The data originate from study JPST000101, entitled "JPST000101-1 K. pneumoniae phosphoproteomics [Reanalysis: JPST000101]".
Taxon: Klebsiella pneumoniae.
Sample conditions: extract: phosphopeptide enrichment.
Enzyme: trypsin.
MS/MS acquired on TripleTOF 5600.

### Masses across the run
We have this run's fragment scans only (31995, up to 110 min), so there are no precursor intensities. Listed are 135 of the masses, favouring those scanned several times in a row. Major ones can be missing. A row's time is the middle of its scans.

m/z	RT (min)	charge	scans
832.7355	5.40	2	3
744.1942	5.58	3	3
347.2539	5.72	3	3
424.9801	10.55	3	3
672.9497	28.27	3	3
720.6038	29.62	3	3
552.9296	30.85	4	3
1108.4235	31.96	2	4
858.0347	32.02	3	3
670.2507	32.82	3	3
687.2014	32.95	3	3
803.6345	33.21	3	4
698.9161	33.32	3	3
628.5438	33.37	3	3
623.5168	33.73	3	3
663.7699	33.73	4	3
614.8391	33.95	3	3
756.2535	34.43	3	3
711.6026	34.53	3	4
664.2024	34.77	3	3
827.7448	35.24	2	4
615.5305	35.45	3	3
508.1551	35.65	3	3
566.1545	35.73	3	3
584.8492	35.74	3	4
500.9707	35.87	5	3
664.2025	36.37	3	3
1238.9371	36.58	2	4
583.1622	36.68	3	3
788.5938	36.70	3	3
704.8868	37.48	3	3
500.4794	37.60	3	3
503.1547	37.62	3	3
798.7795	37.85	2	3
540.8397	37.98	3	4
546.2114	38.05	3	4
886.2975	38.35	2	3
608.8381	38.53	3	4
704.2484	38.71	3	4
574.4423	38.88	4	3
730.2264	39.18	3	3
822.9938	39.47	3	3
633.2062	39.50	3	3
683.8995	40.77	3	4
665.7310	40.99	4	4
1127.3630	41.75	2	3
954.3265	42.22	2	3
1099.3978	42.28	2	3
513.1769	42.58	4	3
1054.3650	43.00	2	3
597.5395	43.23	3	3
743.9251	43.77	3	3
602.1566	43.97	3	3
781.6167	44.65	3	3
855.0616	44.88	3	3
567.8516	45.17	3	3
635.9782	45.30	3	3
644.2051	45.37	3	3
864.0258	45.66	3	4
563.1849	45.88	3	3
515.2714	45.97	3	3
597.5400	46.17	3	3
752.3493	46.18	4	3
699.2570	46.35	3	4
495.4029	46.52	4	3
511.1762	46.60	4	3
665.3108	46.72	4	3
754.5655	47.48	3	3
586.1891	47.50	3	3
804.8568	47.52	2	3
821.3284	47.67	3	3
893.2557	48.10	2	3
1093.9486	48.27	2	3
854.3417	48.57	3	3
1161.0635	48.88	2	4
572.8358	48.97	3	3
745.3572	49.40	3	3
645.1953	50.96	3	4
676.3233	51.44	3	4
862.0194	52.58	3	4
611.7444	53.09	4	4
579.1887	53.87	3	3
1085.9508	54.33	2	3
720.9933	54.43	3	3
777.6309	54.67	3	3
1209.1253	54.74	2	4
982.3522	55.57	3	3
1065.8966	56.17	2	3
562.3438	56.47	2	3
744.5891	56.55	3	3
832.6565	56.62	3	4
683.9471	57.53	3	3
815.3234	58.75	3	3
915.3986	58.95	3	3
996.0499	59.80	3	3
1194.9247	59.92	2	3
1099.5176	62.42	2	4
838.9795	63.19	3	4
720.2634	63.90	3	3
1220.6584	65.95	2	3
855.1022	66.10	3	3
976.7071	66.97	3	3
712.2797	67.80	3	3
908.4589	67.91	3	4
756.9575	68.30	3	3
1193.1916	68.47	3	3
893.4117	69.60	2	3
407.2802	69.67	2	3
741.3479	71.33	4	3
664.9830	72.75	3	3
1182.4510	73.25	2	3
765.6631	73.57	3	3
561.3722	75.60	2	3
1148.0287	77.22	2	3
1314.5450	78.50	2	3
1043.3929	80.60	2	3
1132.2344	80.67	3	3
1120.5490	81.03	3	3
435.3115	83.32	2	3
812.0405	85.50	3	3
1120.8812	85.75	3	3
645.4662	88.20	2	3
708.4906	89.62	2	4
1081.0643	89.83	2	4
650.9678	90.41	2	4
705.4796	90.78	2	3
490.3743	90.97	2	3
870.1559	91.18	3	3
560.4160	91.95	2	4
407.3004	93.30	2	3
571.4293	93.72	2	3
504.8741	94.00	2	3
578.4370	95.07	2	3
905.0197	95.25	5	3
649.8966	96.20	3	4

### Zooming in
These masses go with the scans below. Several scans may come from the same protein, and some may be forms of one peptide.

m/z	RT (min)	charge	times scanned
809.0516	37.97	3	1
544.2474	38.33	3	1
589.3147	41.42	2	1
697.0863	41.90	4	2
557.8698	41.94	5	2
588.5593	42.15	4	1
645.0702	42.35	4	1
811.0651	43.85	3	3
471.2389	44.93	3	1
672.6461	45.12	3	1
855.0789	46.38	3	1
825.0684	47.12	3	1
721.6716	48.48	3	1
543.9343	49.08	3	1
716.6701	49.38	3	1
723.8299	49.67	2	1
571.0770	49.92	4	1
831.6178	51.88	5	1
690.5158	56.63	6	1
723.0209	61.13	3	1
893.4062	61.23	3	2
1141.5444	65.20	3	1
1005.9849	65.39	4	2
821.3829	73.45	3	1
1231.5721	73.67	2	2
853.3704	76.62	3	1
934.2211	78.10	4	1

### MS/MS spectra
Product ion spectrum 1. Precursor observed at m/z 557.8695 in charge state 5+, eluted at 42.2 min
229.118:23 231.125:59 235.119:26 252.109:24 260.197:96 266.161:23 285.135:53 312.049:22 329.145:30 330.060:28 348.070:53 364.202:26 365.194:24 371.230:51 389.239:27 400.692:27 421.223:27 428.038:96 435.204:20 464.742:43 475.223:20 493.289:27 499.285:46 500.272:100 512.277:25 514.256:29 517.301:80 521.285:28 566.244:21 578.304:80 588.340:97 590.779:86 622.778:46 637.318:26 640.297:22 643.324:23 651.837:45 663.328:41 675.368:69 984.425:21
Assigned peaks: [(260.197, "y2+"), (389.239, "y3+"), (517.301, "y4+"), (588.340, "y5+"), (675.368, "y6+"), (266.161, "b2+"), (493.289, "b4+"), (364.202, "b6++"), (421.223, "b7++"), (464.742, "b8++"), (521.285, "b9++"), (578.304, "b10++"), (651.837, "b11++"), (371.230, "y3-H2O+"), (499.285, "y4-H2O+"), (500.272, "y4-NH3+"), (512.277, "b9-H2O++"), (643.324, "b11-NH3++"), (235.119, "int. PH"), (252.109, "int. HN"), (285.135, "int. FH"), (329.145, "int. AQE"), (365.194, "int. HNL")]
Interpretation: KHNLPHNSLNFVFHGGSGS[+79.9663]SAQEIK
Assignment confidence: tentative, 60%
Alternatives: KHNLPHNSLNFVFHGGS[+79.9663]GSSAQEIK, tentative, 40%
These differ only in where the modification sits.
From: Fructose-bisphosphate aldolase (fbaA_1, A0A2V3KFD2)

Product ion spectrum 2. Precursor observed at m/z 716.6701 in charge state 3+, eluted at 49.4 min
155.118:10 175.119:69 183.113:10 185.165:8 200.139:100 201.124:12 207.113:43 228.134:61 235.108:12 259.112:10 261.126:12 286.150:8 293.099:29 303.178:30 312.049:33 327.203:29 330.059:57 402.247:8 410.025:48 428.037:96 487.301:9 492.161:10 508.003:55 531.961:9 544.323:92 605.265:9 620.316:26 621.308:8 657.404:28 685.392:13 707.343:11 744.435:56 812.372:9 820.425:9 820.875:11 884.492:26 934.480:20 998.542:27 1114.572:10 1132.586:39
Assigned peaks: [(175.119, "y1+"), (303.178, "y2+"), (487.301, "y4+"), (544.323, "y5+"), (657.404, "y6+"), (744.435, "y7+"), (235.108, "b2+"), (605.265, "b5+"), (286.150, "y2-NH3+"), (884.492, "y9-H3PO4+"), (998.542, "y10-H3PO4+"), (207.113, "a2+")]
Interpretation: SFQNQYGNINS[+79.9663]ASIGAIQR
Assignment confidence: confident, 98%
Alternatives: none close
From: Helicase HerA-like C-terminal domain-containing protein (B5L96_30705, A0A422ZFW0)

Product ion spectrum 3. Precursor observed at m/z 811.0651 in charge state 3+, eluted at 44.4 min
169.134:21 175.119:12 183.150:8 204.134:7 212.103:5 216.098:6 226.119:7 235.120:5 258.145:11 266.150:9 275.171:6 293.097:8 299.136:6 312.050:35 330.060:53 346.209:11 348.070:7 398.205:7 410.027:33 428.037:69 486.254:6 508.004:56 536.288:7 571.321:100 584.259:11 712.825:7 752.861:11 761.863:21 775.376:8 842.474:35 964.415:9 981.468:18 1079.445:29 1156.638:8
Assigned peaks: [(275.171, "y3+"), (346.209, "y4+"), (571.321, "y6+"), (842.474, "y9+"), (1156.638, "y12+"), (1079.445, "b9+"), (258.145, "y3-NH3+"), (299.136, "b3-H3PO4+"), (398.205, "b4-H3PO4+"), (981.468, "b9-H3PO4+")]
Interpretation: S[+79.9663]QTVHFQGNPVSVQGTIPQAGAK
Assignment confidence: tentative, 45%
Alternatives: SQT[+79.9663]VHFQGNPVSVQGTIPQAGAK, tentative, 45%
These differ only in where the modification sits.
From: Thiol peroxidase (tpx, A0ABD7ULN0)

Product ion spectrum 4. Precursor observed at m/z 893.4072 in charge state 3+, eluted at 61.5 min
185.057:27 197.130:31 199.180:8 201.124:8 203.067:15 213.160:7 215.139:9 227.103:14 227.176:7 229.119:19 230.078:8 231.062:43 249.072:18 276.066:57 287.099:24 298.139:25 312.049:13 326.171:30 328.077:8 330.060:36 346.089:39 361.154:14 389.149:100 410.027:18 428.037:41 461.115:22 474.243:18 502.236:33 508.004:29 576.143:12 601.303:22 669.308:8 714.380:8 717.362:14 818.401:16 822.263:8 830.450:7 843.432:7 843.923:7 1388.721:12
Assigned peaks: [(249.072, "y2+"), (822.263, "y7+"), (276.066, "b2+"), (389.149, "b3+"), (502.236, "b4+"), (601.303, "b5+"), (714.380, "b6+"), (231.062, "y2-H2O+"), (346.089, "y3-H2O+"), (461.115, "y4-H2O+"), (576.143, "y5-H2O+"), (361.154, "a3+"), (197.130, "int. PV"), (199.180, "int. LL-CO"), (201.124, "int. DL-CO"), (213.160, "int. LV"), (227.103, "int. PE"), (227.176, "int. LL"), (229.119, "int. DL"), (298.139, "int. PEA"), (326.171, "int. PVE"), (669.308, "int. PVELDD")]
Interpretation: C[+57.0215]DLLVLKPEAYQTPVELDDDDDD
Assignment confidence: fairly confident, 90%
Alternatives: none close
From: Universal stress protein E (CRN12_16360, A0A6B2EWM9)

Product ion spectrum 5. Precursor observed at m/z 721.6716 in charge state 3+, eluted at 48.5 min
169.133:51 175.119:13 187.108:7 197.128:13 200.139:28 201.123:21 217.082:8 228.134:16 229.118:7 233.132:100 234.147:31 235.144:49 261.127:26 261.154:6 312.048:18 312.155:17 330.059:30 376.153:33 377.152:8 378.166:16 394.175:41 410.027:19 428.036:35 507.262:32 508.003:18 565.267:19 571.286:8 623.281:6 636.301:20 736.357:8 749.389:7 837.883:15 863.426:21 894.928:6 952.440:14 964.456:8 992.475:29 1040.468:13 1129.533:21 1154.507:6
Assigned peaks: [(234.147, "y2+"), (394.175, "y3+"), (507.262, "y4+"), (636.301, "y5+"), (749.389, "y6+"), (863.426, "y7+"), (992.475, "y8+"), (1129.533, "y9+"), (565.267, "y9++"), (837.883, "y14++"), (261.127, "b2+"), (376.153, "b3+"), (377.152, "y3-NH3+"), (197.128, "b2-CH4SO+"), (312.155, "b3-CH4SO+"), (233.132, "a2+"), (200.139, "int. NI-CO"), (201.123, "int. LS"), (217.082, "int. SE"), (228.134, "int. NI"), (229.118, "int. ID")]
Interpretation: M[+15.9949]IDLSEESLHENIEIC[+57.0215]SK
Assignment confidence: confident, 99%
Alternatives: none close
From: Fructose-bisphosphate aldolase (fbaA_1, A0A2V3KFD2)

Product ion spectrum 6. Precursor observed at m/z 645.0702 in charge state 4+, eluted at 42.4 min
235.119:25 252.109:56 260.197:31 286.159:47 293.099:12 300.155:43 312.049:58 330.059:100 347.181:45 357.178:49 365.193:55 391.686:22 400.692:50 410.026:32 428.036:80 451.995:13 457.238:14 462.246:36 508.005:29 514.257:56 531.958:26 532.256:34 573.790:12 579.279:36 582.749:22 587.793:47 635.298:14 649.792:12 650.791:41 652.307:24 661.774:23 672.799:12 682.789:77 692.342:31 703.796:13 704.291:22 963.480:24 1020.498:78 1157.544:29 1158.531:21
Assigned peaks: [(260.197, "y2+"), (963.480, "y10+"), (1020.498, "y11+"), (1157.544, "y12+"), (579.279, "y12++"), (252.109, "b2+"), (365.193, "b3+"), (462.246, "b4+"), (300.155, "b5++"), (357.178, "b6++"), (400.692, "b7++"), (457.238, "b8++"), (514.257, "b9++"), (587.793, "b10++"), (286.159, "y5-NH3++"), (347.181, "b3-H2O+"), (391.686, "b7-H2O++"), (235.119, "int. PH")]
Interpretation: HNLPHNSLNFVFHGGSGSSAQEIK
Assignment confidence: confident, 99%
Alternatives: none close
From: Fructose-bisphosphate aldolase (fbaA_1, A0A2V3KFD2)

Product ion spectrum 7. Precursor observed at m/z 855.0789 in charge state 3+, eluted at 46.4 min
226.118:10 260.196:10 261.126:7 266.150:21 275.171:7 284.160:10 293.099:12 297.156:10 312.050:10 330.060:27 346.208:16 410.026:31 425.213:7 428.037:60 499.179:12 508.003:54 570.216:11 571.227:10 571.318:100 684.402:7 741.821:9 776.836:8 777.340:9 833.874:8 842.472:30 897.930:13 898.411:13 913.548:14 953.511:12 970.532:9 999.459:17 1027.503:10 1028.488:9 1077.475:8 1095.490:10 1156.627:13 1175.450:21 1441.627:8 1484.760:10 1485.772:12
Assigned peaks: [(275.171, "y3+"), (346.208, "y4+"), (571.318, "y6+"), (684.402, "y7+"), (842.472, "y9+"), (970.532, "y10+"), (1156.627, "y12+"), (953.511, "y10-NH3+"), (266.150, "int. PVS-H2O"), (284.160, "int. PVS"), (297.156, "int. PQA"), (425.213, "int. PQAGA")]
Interpretation: MS[+79.9663]QTVHFQGNPVSVQGTIPQAGAK with an M+1 precursor
Assignment confidence: tentative, 55%
Alternatives: MSQT[+79.9663]VHFQGNPVSVQGTIPQAGAK with an M+1 precursor, doubtful, 30%
These differ only in where the modification sits.
From: Thiol peroxidase (tpx, A0ABD7ULN0)

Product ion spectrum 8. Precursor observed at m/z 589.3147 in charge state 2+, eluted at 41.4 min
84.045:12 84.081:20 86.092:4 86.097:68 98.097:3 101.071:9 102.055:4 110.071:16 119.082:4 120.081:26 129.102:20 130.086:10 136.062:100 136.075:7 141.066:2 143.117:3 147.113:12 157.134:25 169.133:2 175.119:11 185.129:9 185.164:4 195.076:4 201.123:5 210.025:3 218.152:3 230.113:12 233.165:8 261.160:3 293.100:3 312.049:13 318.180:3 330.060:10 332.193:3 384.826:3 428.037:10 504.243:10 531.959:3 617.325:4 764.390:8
Assigned peaks: [(147.113, "y1+"), (218.152, "y2+"), (332.193, "y3+"), (504.243, "y5+"), (617.325, "y6+"), (764.390, "y7+"), (185.129, "b2+"), (129.102, "y1-H2O+"), (130.086, "y1-NH3+"), (201.123, "y2-NH3+"), (157.134, "a2+"), (318.180, "int. FIG"), (84.045, "imm(Q-NH3)"), (84.081, "imm(K-NH3)"), (86.097, "imm(L/I)"), (101.071, "imm(Q)"), (120.081, "imm(F)")]
Interpretation: AITQFIGDNAK
Assignment confidence: confident, 99%
Alternatives: none close
From: Helicase HerA-like C-terminal domain-containing protein (B5L96_30705, A0A422ZFW0)

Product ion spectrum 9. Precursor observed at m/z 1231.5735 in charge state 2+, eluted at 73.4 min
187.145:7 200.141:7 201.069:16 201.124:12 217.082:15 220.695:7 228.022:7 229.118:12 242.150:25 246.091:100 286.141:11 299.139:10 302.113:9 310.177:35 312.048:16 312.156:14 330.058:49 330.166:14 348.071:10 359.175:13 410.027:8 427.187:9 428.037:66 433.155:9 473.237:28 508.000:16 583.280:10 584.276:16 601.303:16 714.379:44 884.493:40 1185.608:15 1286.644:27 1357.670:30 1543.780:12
Assigned peaks: [(310.177, "y2+"), (473.237, "y3+"), (601.303, "y4+"), (714.379, "y5+"), (884.493, "y7+"), (1185.608, "y9+"), (1286.644, "y10+"), (1357.670, "y11+"), (1543.780, "y12+"), (246.091, "b2+"), (359.175, "b3+"), (584.276, "y4-NH3+"), (201.124, "int. ID-CO"), (217.082, "int. DT"), (229.118, "int. ID"), (242.150, "int. LQ"), (286.141, "int. DGI"), (302.113, "int. WD"), (312.156, "int. IDT-H2O"), (330.166, "int. IDT"), (433.155, "int. DTDT")]
Interpretation: MNIDTDTQWATWDGILQYYK
Assignment confidence: confident, 99%
Alternatives: none close
From: Fructose-bisphosphate aldolase (fbaA_1, A0A2V3KFD2)

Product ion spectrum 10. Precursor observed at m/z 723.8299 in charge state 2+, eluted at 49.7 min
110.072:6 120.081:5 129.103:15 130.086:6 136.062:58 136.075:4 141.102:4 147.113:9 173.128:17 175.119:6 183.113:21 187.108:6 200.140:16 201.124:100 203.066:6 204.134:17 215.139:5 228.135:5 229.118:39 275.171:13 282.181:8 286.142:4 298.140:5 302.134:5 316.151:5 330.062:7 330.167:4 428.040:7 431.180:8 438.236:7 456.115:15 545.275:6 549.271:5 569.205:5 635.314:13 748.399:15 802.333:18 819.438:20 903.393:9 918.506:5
Assigned peaks: [(147.113, "y1+"), (204.134, "y2+"), (275.171, "y3+"), (438.236, "y4+"), (229.118, "b2+"), (316.151, "b3+"), (431.180, "b4+"), (129.103, "y1-H2O+"), (130.086, "y1-NH3+"), (187.108, "y2-NH3+"), (549.271, "y5-NH3+"), (635.314, "y6-H3PO4+"), (748.399, "y7-H3PO4+"), (819.438, "y8-H3PO4+"), (918.506, "y9-H3PO4+"), (298.140, "b3-H2O+"), (201.124, "a2+"), (203.066, "int. SD"), (286.142, "int. DVA"), (302.134, "int. SDV"), (136.075, "imm(Y)")]
Interpretation: DLSDVALS[+79.9663]QYAGK
Assignment confidence: confident, 99%
Alternatives: none close
From: a variant or close relative of Thiol peroxidase (tpx, A0ABD7ULN0)

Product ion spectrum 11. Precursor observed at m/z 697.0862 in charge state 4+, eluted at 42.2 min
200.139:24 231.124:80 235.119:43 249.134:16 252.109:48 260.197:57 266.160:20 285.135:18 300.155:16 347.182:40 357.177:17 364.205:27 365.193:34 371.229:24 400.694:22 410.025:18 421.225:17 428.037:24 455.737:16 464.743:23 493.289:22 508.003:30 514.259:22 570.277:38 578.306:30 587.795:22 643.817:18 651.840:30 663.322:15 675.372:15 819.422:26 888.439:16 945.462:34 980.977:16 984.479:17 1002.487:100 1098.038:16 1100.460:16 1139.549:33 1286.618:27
Assigned peaks: [(260.197, "y2+"), (675.372, "y6+"), (819.422, "y8+"), (1100.460, "y11+"), (266.160, "b2+"), (493.289, "b4+"), (364.205, "b6++"), (421.225, "b7++"), (464.743, "b8++"), (578.306, "b10++"), (651.840, "b11++"), (371.229, "y3-H2O+"), (888.439, "y9-H3PO4+"), (945.462, "y10-H3PO4+"), (1002.487, "y11-H3PO4+"), (1139.549, "y12-H3PO4+"), (570.277, "y12-H3PO4++"), (1286.618, "y13-H3PO4+"), (643.817, "y13-H3PO4++"), (980.977, "y19-H3PO4++"), (1098.038, "y21-H3PO4++"), (249.134, "b2-NH3+"), (455.737, "b8-H2O++"), (235.119, "int. PH"), (252.109, "int. HN"), (285.135, "int. FH"), (365.193, "int. HNL"), (663.322, "int. PHNSLN")]
Interpretation: KHNLPHNSLNFVFHGGS[+79.9663]GSSAQEIK
Assignment confidence: fairly confident, 85%
Alternatives: KHNLPHNSLNFVFHGGSGS[+79.9663]SAQEIK, doubtful, 10%
These differ only in where the modification sits.
From: Fructose-bisphosphate aldolase (fbaA_1, A0A2V3KFD2)

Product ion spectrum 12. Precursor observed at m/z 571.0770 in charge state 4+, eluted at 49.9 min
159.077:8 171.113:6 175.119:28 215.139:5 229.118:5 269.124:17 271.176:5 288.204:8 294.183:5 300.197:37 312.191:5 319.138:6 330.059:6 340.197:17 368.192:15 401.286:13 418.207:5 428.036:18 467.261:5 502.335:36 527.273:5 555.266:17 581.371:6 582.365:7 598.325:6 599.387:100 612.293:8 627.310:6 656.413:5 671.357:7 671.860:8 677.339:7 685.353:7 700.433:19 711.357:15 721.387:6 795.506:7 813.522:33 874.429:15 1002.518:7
Assigned peaks: [(175.119, "y1+"), (288.204, "y2+"), (401.286, "y3+"), (502.335, "y4+"), (599.387, "y5+"), (300.197, "y5++"), (700.433, "y6+"), (813.522, "y7+"), (319.138, "b3+"), (418.207, "b4+"), (555.266, "b5+"), (612.293, "b6+"), (711.357, "b7+"), (874.429, "b8+"), (1002.518, "b9+"), (685.353, "b13++"), (271.176, "y2-NH3+"), (581.371, "y5-H2O+"), (582.365, "y5-NH3+"), (795.506, "y7-H2O+"), (627.310, "b12-NH3++"), (527.273, "a5+"), (215.139, "int. LT"), (269.124, "int. PGN"), (294.183, "int. LTP-H2O"), (312.191, "int. LTP"), (368.192, "int. PGNV"), (467.261, "int. PGNVV")]
Interpretation: FGNVHGVYKPGNVVLTPTILR
Assignment confidence: confident, 99%
Alternatives: none close
From: Fructose-bisphosphate aldolase (fbaA_1, A0A2V3KFD2)

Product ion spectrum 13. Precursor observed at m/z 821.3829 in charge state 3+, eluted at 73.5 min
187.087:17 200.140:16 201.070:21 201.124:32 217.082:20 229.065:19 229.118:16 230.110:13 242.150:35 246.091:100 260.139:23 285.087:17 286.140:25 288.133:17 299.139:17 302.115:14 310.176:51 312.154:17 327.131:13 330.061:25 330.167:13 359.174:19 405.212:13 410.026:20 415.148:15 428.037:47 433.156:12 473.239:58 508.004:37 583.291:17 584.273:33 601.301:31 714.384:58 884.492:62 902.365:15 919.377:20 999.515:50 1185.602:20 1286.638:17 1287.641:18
Same neutral mass as scan 9, at another charge and at about the same time. Recurring here: scan 9's b3+, y2+, y3+, y4+, y5+, y7+, y9+ and y10+.
Assigned peaks: [(310.176, "y2+"), (473.239, "y3+"), (601.301, "y4+"), (714.384, "y5+"), (884.492, "y7+"), (999.515, "y8+"), (1185.602, "y9+"), (1286.638, "y10+"), (246.091, "b2+"), (359.174, "b3+"), (919.377, "b8+"), (583.291, "y4-H2O+"), (584.273, "y4-NH3+"), (229.065, "b2-NH3+"), (902.365, "b8-NH3+"), (201.124, "int. ID-CO"), (217.082, "int. DT"), (229.118, "int. ID"), (242.150, "int. LQ"), (260.139, "int. TW-CO"), (286.140, "int. DGI"), (288.133, "int. TW"), (302.115, "int. WD"), (312.154, "int. IDT-H2O"), (330.167, "int. IDT"), (405.212, "int. LQY"), (433.156, "int. DTDT"), (1287.641, "y10+ isotope")]
Interpretation: MNIDTDTQWATWDGILQYYK
Assignment confidence: confident, 99%
Alternatives: none close
From: Fructose-bisphosphate aldolase (fbaA_1, A0A2V3KFD2)

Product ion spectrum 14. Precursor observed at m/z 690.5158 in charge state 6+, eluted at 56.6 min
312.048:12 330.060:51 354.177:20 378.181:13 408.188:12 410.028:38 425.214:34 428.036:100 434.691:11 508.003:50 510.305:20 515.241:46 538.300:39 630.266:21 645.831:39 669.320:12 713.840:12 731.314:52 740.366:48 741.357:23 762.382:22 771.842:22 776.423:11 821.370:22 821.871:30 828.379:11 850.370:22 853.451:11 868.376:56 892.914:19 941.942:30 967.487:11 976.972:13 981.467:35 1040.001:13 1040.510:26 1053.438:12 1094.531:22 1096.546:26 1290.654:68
Assigned peaks: [(378.181, "y3+"), (515.241, "y4+"), (630.266, "y5+"), (731.314, "y6+"), (868.376, "y7+"), (434.691, "y7++"), (981.467, "y8+"), (1094.531, "y9+"), (1290.654, "y11+"), (645.831, "y11++"), (669.320, "b7+"), (740.366, "b8+"), (853.451, "b9+"), (1096.546, "b22++"), (850.370, "y7-H2O+"), (354.177, "int. PQGA"), (425.214, "int. PQGAA"), (538.300, "int. PQGAAI")]
Interpretation: TDVPQGAAILGAISGAHHVHQMAEHYGVPVILHTDHC[+57.0215]AK
Assignment confidence: fairly confident, 90%
Alternatives: none close
From: Fructose-bisphosphate aldolase (fbaA_1, A0A2V3KFD2)

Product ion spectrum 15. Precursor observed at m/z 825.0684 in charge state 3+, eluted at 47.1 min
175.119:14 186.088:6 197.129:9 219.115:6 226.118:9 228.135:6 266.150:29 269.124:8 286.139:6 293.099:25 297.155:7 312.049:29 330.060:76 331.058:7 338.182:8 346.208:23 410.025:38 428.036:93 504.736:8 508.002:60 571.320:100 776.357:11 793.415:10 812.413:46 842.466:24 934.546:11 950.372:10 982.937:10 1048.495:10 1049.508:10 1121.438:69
Assigned peaks: [(346.208, "y4+"), (571.320, "y6+"), (842.466, "y9+"), (950.372, "b7+"), (1121.438, "b9+"), (269.124, "int. GNP"), (297.155, "int. PQA"), (338.182, "int. TVH")]
Interpretation: [+42.0106]-S[+79.9663]QTVHFQGNPVSVQGTIPQAGAK
Assignment confidence: tentative, 45%
Alternatives: [+42.0106]-SQT[+79.9663]VHFQGNPVSVQGTIPQAGAK, doubtful, 15%
These differ only in where the modification sits.
From: Thiol peroxidase (tpx, A0ABD7ULN0), if the peptide is right

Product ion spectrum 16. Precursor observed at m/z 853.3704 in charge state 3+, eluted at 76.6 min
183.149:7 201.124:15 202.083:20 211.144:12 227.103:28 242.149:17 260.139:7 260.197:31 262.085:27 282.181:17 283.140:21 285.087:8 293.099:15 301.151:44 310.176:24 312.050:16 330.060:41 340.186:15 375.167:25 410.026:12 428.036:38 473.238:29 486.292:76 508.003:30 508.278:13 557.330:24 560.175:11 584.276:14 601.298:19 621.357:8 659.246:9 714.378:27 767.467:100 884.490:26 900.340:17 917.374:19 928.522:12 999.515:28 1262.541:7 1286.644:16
Relative to scan 9, this peptide measures about 95.96 Da heavier. Recurring here: that scan's y2+, y3+, y4+, y5+, y7+ and y10+.
Assigned peaks: [(310.176, "y2+"), (473.238, "y3+"), (601.298, "y4+"), (301.151, "y4++"), (714.378, "y5+"), (884.490, "y7+"), (999.515, "y8+"), (1286.644, "y10+"), (262.085, "b2+"), (375.167, "b3+"), (584.276, "y4-NH3+"), (917.374, "b8-H3PO4+")]
Interpretation: M[+15.9949]NIDTDT[+79.9663]QWATWDGILQYYK
Assignment confidence: tentative, 50%
Alternatives: M[+15.9949]NIDT[+79.9663]DTQWATWDGILQYYK, doubtful, 35%; M[+15.9949]NIDTDTQWAT[+79.9663]WDGILQYYK, doubtful, 15%
These differ only in where the modification sits.
From: Fructose-bisphosphate aldolase (fbaA_1, A0A2V3KFD2)

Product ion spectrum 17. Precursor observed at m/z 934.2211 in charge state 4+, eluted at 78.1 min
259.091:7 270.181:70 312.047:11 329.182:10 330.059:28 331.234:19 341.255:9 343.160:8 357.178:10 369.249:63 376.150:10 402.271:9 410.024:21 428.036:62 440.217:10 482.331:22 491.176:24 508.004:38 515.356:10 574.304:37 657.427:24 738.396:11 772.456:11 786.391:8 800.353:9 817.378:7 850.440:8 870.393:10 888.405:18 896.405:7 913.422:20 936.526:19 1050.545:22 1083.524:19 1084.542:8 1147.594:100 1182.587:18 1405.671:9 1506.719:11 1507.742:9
Assigned peaks: [(331.234, "y3+"), (402.271, "y4+"), (515.356, "y5+"), (657.427, "y7+"), (772.456, "y8+"), (1050.545, "y10+"), (1147.594, "y11+"), (574.304, "y11++"), (1405.671, "y13+"), (1506.719, "y14+"), (270.181, "b3+"), (369.249, "b4+"), (482.331, "b5+"), (1083.524, "b10+"), (1182.587, "b11+"), (341.255, "a4+"), (259.091, "int. EE"), (329.182, "int. SQL"), (343.160, "int. DQV"), (357.178, "int. NEI"), (376.150, "int. PDY"), (491.176, "int. PDYD")]
Interpretation: AVVVIDENDQVVYSQLVNEITEEPDYDAALAALK
Assignment confidence: fairly confident, 90%
Alternatives: none close
From: Thiol peroxidase (tpx, A0ABD7ULN0)

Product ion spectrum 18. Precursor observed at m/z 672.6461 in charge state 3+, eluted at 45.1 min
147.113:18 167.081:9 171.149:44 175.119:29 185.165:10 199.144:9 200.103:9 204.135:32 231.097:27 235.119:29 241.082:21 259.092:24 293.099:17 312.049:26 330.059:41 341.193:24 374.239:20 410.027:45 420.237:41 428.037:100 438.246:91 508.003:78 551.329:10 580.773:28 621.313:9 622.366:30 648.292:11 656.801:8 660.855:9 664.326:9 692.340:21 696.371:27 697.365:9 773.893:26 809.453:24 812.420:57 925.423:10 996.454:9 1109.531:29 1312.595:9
Assigned peaks: [(147.113, "y1+"), (204.135, "y2+"), (341.193, "y3+"), (438.246, "y4+"), (551.329, "y5+"), (622.366, "y6+"), (259.092, "b2+"), (420.237, "y4-H2O+"), (773.893, "y15-H3PO4++"), (241.082, "b2-H2O+"), (231.097, "a2+")]
Interpretation: EELGS[+79.9663]TGFENHIAIPHGK
Assignment confidence: leaning, 70%
Alternatives: EELGST[+79.9663]GFENHIAIPHGK, doubtful, 20%
These differ only in where the modification sits.
From: PTS sugar transporter subunit IIA (G4V31_21925, A0A9Q4UIQ8)

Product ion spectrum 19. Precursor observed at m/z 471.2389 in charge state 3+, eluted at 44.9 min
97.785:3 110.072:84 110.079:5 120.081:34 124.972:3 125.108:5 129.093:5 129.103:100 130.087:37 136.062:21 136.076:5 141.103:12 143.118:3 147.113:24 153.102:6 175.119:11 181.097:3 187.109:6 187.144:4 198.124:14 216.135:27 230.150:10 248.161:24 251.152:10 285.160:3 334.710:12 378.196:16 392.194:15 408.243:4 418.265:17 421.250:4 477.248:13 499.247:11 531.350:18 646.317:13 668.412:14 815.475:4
Assigned peaks: [(147.113, "y1+"), (248.161, "y2+"), (418.265, "y4+"), (531.350, "y5+"), (668.412, "y6+"), (334.710, "y6++"), (815.475, "y7+"), (408.243, "y7++"), (129.103, "y1-H2O+"), (130.087, "y1-NH3+"), (230.150, "y2-H2O+"), (198.124, "b2-H3PO4+"), (285.160, "b3-H3PO4+"), (499.247, "b5-H3PO4+"), (646.317, "b6-H3PO4+"), (392.194, "b7-H3PO4++"), (477.248, "b9-H3PO4++"), (216.135, "int. KS"), (251.152, "int. HL"), (110.072, "imm(H)"), (120.081, "imm(F)")]
Interpretation: S[+79.9663]KSDVFHLGLTK
Assignment confidence: tentative, 50%
Alternatives: SKS[+79.9663]DVFHLGLTK, tentative, 45%
These differ only in where the modification sits.
From: Uridine phosphorylase (udp, A6TGL1)

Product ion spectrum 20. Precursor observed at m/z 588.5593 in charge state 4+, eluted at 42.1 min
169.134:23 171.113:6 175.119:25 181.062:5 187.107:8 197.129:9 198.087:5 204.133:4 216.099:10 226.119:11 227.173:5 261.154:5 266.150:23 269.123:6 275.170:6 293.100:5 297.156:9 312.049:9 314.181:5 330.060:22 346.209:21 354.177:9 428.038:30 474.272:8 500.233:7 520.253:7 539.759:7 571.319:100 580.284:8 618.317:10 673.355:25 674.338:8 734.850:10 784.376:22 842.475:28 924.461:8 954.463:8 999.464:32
Assigned peaks: [(275.170, "y3+"), (346.209, "y4+"), (474.272, "y5+"), (571.319, "y6+"), (842.475, "y9+"), (216.099, "b2+"), (999.464, "b9+"), (500.233, "b9++"), (198.087, "b2-H2O+"), (539.759, "b10-H2O++"), (169.134, "int. PV-CO"), (187.107, "int. VS"), (197.129, "int. PV"), (226.119, "int. PQ"), (269.123, "int. GNP"), (297.156, "int. PQA"), (354.177, "int. PQAG")]
Interpretation: SQTVHFQGNPVSVQGTIPQAGAK
Assignment confidence: fairly confident, 90%
Alternatives: none close
From: Thiol peroxidase (tpx, A0ABD7ULN0)

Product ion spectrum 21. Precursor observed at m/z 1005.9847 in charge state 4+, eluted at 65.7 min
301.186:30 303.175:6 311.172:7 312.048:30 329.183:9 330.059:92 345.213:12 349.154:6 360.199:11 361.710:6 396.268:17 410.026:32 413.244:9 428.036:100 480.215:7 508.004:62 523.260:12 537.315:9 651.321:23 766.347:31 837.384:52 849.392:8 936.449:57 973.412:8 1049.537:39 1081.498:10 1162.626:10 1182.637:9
Assigned peaks: nothing assigned
Interpretation: unassigned

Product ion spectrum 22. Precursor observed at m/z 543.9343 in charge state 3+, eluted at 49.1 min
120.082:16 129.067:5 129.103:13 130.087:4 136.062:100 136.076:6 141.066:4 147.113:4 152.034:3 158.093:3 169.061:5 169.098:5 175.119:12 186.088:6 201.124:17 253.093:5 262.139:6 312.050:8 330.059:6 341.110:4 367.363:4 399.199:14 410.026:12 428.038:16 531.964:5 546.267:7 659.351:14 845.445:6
Assigned peaks: [(147.113, "y1+"), (262.139, "y2+"), (399.199, "y3+"), (546.267, "y4+"), (659.351, "y5+"), (845.445, "y7+"), (186.088, "b2+"), (129.103, "y1-H2O+"), (130.087, "y1-NH3+"), (169.061, "b2-NH3+"), (158.093, "a2+"), (120.082, "imm(F)")]
Interpretation: GQQDDIQSVLFHDK
Assignment confidence: confident, 99%
Alternatives: none close
From: pyridoxal kinase (pdxK, A0A8B4UD73)

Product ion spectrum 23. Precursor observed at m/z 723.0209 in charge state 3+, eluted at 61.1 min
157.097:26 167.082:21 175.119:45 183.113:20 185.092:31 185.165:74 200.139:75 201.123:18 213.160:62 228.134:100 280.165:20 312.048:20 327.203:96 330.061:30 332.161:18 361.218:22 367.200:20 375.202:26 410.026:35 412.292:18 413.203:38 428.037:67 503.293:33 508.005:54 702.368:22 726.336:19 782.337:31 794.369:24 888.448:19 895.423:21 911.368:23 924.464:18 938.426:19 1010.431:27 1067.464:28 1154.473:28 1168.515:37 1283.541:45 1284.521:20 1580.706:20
Assigned peaks: [(175.119, "y1+"), (361.218, "y3+"), (503.293, "y5+"), (911.368, "y6+"), (1010.431, "y7+"), (1067.464, "y8+"), (1168.515, "y9+"), (1283.541, "y10+"), (1580.706, "y13+"), (213.160, "b2+"), (327.203, "b3+"), (782.337, "y13-NH3++"), (185.165, "a2+"), (332.161, "int. FPS"), (375.202, "int. NIF"), (413.203, "int. PSID")]
Interpretation: VLNIFPSIDTGVC[+305.0682]AASVR
Assignment confidence: fairly confident, 90%
Alternatives: none close
From: Thiol peroxidase (tpx, A0ABD7ULN0)

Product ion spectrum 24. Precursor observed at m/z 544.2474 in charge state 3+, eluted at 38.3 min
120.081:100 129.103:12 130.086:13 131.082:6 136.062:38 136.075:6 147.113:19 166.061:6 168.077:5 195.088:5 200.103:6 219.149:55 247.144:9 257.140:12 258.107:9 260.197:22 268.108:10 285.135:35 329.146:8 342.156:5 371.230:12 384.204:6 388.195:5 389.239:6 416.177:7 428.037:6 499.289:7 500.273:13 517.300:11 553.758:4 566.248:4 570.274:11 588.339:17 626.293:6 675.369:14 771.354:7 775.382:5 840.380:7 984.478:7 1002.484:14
Assigned peaks: [(147.113, "y1+"), (260.197, "y2+"), (389.239, "y3+"), (517.300, "y4+"), (588.339, "y5+"), (675.369, "y6+"), (247.144, "b2+"), (129.103, "y1-H2O+"), (130.086, "y1-NH3+"), (371.230, "y3-H2O+"), (499.289, "y4-H2O+"), (500.273, "y4-NH3+"), (1002.484, "y11-H3PO4+"), (771.354, "b8-H3PO4+"), (219.149, "a2+"), (195.088, "int. HG"), (200.103, "int. AQ"), (257.140, "int. FH-CO"), (258.107, "int. QE"), (285.135, "int. FH"), (329.146, "int. AQE"), (342.156, "int. FHG"), (384.204, "int. VFH"), (416.177, "int. SAQE"), (120.081, "imm(F)")]
Interpretation: FVFHGGS[+79.9663]GSSAQEIK
Assignment confidence: leaning, 75%
Alternatives: FVFHGGSGS[+79.9663]SAQEIK, doubtful, 20%
These differ only in where the modification sits.
From: Fructose-bisphosphate aldolase (fbaA_1, A0A2V3KFD2)

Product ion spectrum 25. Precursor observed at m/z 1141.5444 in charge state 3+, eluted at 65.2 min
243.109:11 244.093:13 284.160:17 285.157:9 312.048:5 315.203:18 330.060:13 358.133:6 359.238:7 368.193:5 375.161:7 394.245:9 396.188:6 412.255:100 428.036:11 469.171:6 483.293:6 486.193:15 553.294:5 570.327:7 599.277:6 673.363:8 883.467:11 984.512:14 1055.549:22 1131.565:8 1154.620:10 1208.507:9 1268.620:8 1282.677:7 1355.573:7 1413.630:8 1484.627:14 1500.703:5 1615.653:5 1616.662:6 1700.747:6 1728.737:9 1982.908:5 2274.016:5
Assigned peaks: [(315.203, "y3+"), (412.255, "y4+"), (483.293, "y5+"), (570.327, "y6+"), (883.467, "y9+"), (984.512, "y10+"), (1055.549, "y11+"), (1154.620, "y12+"), (1282.677, "y13+"), (1208.507, "b10+"), (1355.573, "b11+"), (1484.627, "b12+"), (1615.653, "b13+"), (1728.737, "b14+"), (394.245, "y4-H2O+"), (553.294, "y6-NH3+"), (1700.747, "a14+"), (285.157, "int. QGV"), (1616.662, "b13+ isotope")]
Interpretation: YEEEVDRESAFEMLQQGVQVATGQQSAPPAK
Assignment confidence: fairly confident, 90%
Alternatives: none close
From: Helicase HerA-like C-terminal domain-containing protein (B5L96_30705, A0A422ZFW0)

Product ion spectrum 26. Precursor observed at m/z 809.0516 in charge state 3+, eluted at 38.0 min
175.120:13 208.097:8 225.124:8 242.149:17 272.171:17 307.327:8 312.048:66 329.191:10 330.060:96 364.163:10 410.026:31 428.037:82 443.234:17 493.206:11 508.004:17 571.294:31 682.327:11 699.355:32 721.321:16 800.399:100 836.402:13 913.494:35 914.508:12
Assigned peaks: [(175.120, "y1+"), (272.171, "y2+"), (329.191, "y3+"), (443.234, "y4+"), (571.294, "y5+"), (699.355, "y6+"), (800.399, "y7+"), (913.494, "y8+"), (242.149, "b2+"), (682.327, "y6-NH3+"), (225.124, "b2-NH3+"), (364.163, "int. PEH"), (493.206, "int. PEHE")]
Interpretation: LQPEHEVEYDGNTLTQQNGPR
Assignment confidence: fairly confident, 90%
Alternatives: none close
From: Pseudouridine synthase (rsuA, A0A377WNP7)

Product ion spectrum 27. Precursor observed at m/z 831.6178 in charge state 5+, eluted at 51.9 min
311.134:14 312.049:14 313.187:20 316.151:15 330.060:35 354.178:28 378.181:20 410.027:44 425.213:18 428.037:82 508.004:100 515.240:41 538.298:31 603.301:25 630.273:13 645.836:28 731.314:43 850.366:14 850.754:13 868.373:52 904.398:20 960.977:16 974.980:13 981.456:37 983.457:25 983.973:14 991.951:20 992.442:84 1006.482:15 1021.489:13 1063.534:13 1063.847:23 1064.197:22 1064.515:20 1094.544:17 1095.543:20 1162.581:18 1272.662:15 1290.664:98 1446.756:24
Against scan 14, the neutral mass is about 16.00 Da heavier. Shared peaks include that scan's y4+, y5+, y6+, y7+, y8+, y9+, y11+ and y11++.
Assigned peaks: [(378.181, "y3+"), (515.240, "y4+"), (630.273, "y5+"), (731.314, "y6+"), (868.373, "y7+"), (981.456, "y8+"), (1094.544, "y9+"), (1290.664, "y11+"), (645.836, "y11++"), (1446.756, "y13+"), (1162.581, "y32+++"), (316.151, "b3+"), (850.366, "y7-H2O+"), (1272.662, "y11-H2O+"), (1095.543, "b22-H2O++"), (313.187, "int. GAAI"), (354.178, "int. PQGA"), (425.213, "int. PQGAA"), (538.298, "int. PQGAAI")]
Interpretation: TDVPQGAAILGAISGAHHVHQM[+15.9949]AEHYGVPVILHTDHC[+57.0215]AK
Assignment confidence: fairly confident, 90%
Alternatives: none close
From: Fructose-bisphosphate aldolase (fbaA_1, A0A2V3KFD2)

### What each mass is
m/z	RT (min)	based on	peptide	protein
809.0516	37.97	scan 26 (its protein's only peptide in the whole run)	LQPEHEVEYDGNTLTQQNGPR	rsuA (rests on one peptide)
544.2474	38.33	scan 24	FVFHGGS[+79.9663]GSSAQEIK (site uncertain)	Fructose-bisphosphate aldolase (A0A2V3KFD2)
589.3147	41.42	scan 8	AITQFIGDNAK	Helicase HerA-like C-terminal domain-containing protein (A0A422ZFW0)
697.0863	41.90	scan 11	KHNLPHNSLNFVFHGGS[+79.9663]GSSAQEIK (site uncertain)	Fructose-bisphosphate aldolase (A0A2V3KFD2)
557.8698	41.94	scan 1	KHNLPHNSLNFVFHGGSGS[+79.9663]SAQEIK (site uncertain)	Fructose-bisphosphate aldolase (A0A2V3KFD2)
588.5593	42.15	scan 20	SQTVHFQGNPVSVQGTIPQAGAK	tpx
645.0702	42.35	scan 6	HNLPHNSLNFVFHGGSGSSAQEIK	Fructose-bisphosphate aldolase (A0A2V3KFD2)
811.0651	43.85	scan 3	S[+79.9663]QTVHFQGNPVSVQGTIPQAGAK (site uncertain)	tpx
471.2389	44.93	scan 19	S[+79.9663]KSDVFHLGLTK (site uncertain)	udp
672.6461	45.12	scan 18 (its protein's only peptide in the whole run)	EELGS[+79.9663]TGFENHIAIPHGK (site uncertain)	PTS sugar transporter subunit IIA (A0A9Q4UIQ8) (rests on one peptide)
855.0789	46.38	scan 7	MS[+79.9663]QTVHFQGNPVSVQGTIPQAGAK with an M+1 precursor (site uncertain)	tpx
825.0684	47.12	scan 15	[+42.0106]-S[+79.9663]QTVHFQGNPVSVQGTIPQAGAK (only a guess)	tpx, if the peptide is right
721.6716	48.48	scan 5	M[+15.9949]IDLSEESLHENIEIC[+57.0215]SK	Fructose-bisphosphate aldolase (A0A2V3KFD2)
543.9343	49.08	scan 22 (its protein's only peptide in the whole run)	GQQDDIQSVLFHDK	pdxK (rests on one peptide)
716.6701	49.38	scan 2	SFQNQYGNINS[+79.9663]ASIGAIQR	Helicase HerA-like C-terminal domain-containing protein (A0A422ZFW0)
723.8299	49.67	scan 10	DLSDVALS[+79.9663]QYAGK	a variant or close relative of tpx
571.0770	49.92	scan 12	FGNVHGVYKPGNVVLTPTILR	Fructose-bisphosphate aldolase (A0A2V3KFD2)
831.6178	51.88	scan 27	TDVPQGAAILGAISGAHHVHQM[+15.9949]AEHYGVPVILHTDHC[+57.0215]AK	Fructose-bisphosphate aldolase (A0A2V3KFD2)
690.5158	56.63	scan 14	TDVPQGAAILGAISGAHHVHQMAEHYGVPVILHTDHC[+57.0215]AK	Fructose-bisphosphate aldolase (A0A2V3KFD2)
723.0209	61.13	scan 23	VLNIFPSIDTGVC[+305.0682]AASVR	tpx
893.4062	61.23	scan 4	C[+57.0215]DLLVLKPEAYQTPVELDDDDDD	Universal stress protein E (A0A6B2EWM9)
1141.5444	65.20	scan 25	YEEEVDRESAFEMLQQGVQVATGQQSAPPAK	Helicase HerA-like C-terminal domain-containing protein (A0A422ZFW0)
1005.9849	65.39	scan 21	unknown	-
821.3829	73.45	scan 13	MNIDTDTQWATWDGILQYYK	Fructose-bisphosphate aldolase (A0A2V3KFD2)
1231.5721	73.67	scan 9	MNIDTDTQWATWDGILQYYK	Fructose-bisphosphate aldolase (A0A2V3KFD2)
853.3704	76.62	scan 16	M[+15.9949]NIDTDT[+79.9663]QWATWDGILQYYK (site uncertain)	Fructose-bisphosphate aldolase (A0A2V3KFD2)
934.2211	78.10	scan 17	AVVVIDENDQVVYSQLVNEITEEPDYDAALAALK	tpx

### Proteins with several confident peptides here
- Scans 1, 5, 6, 9, 11, 12, 13, 14, 16, 24 and 27: 7 peptides of Fructose-bisphosphate aldolase (fbaA_1, A0A2V3KFD2). These scans cover residues 76-114, 143-160, 223-243, 252-276 and 286-305 of its 359 residues.
- Scans 2, 8 and 25: 3 peptides of Helicase HerA-like C-terminal domain-containing protein (B5L96_30705, A0A422ZFW0). These scans cover residues 156-185 and 408-438 of its 500 residues.
- Scans 3, 7, 10, 17, 20 and 23: 5 peptides of Thiol peroxidase (tpx, A0ABD7ULN0) or of its close relatives. Scan 15 may belong here too.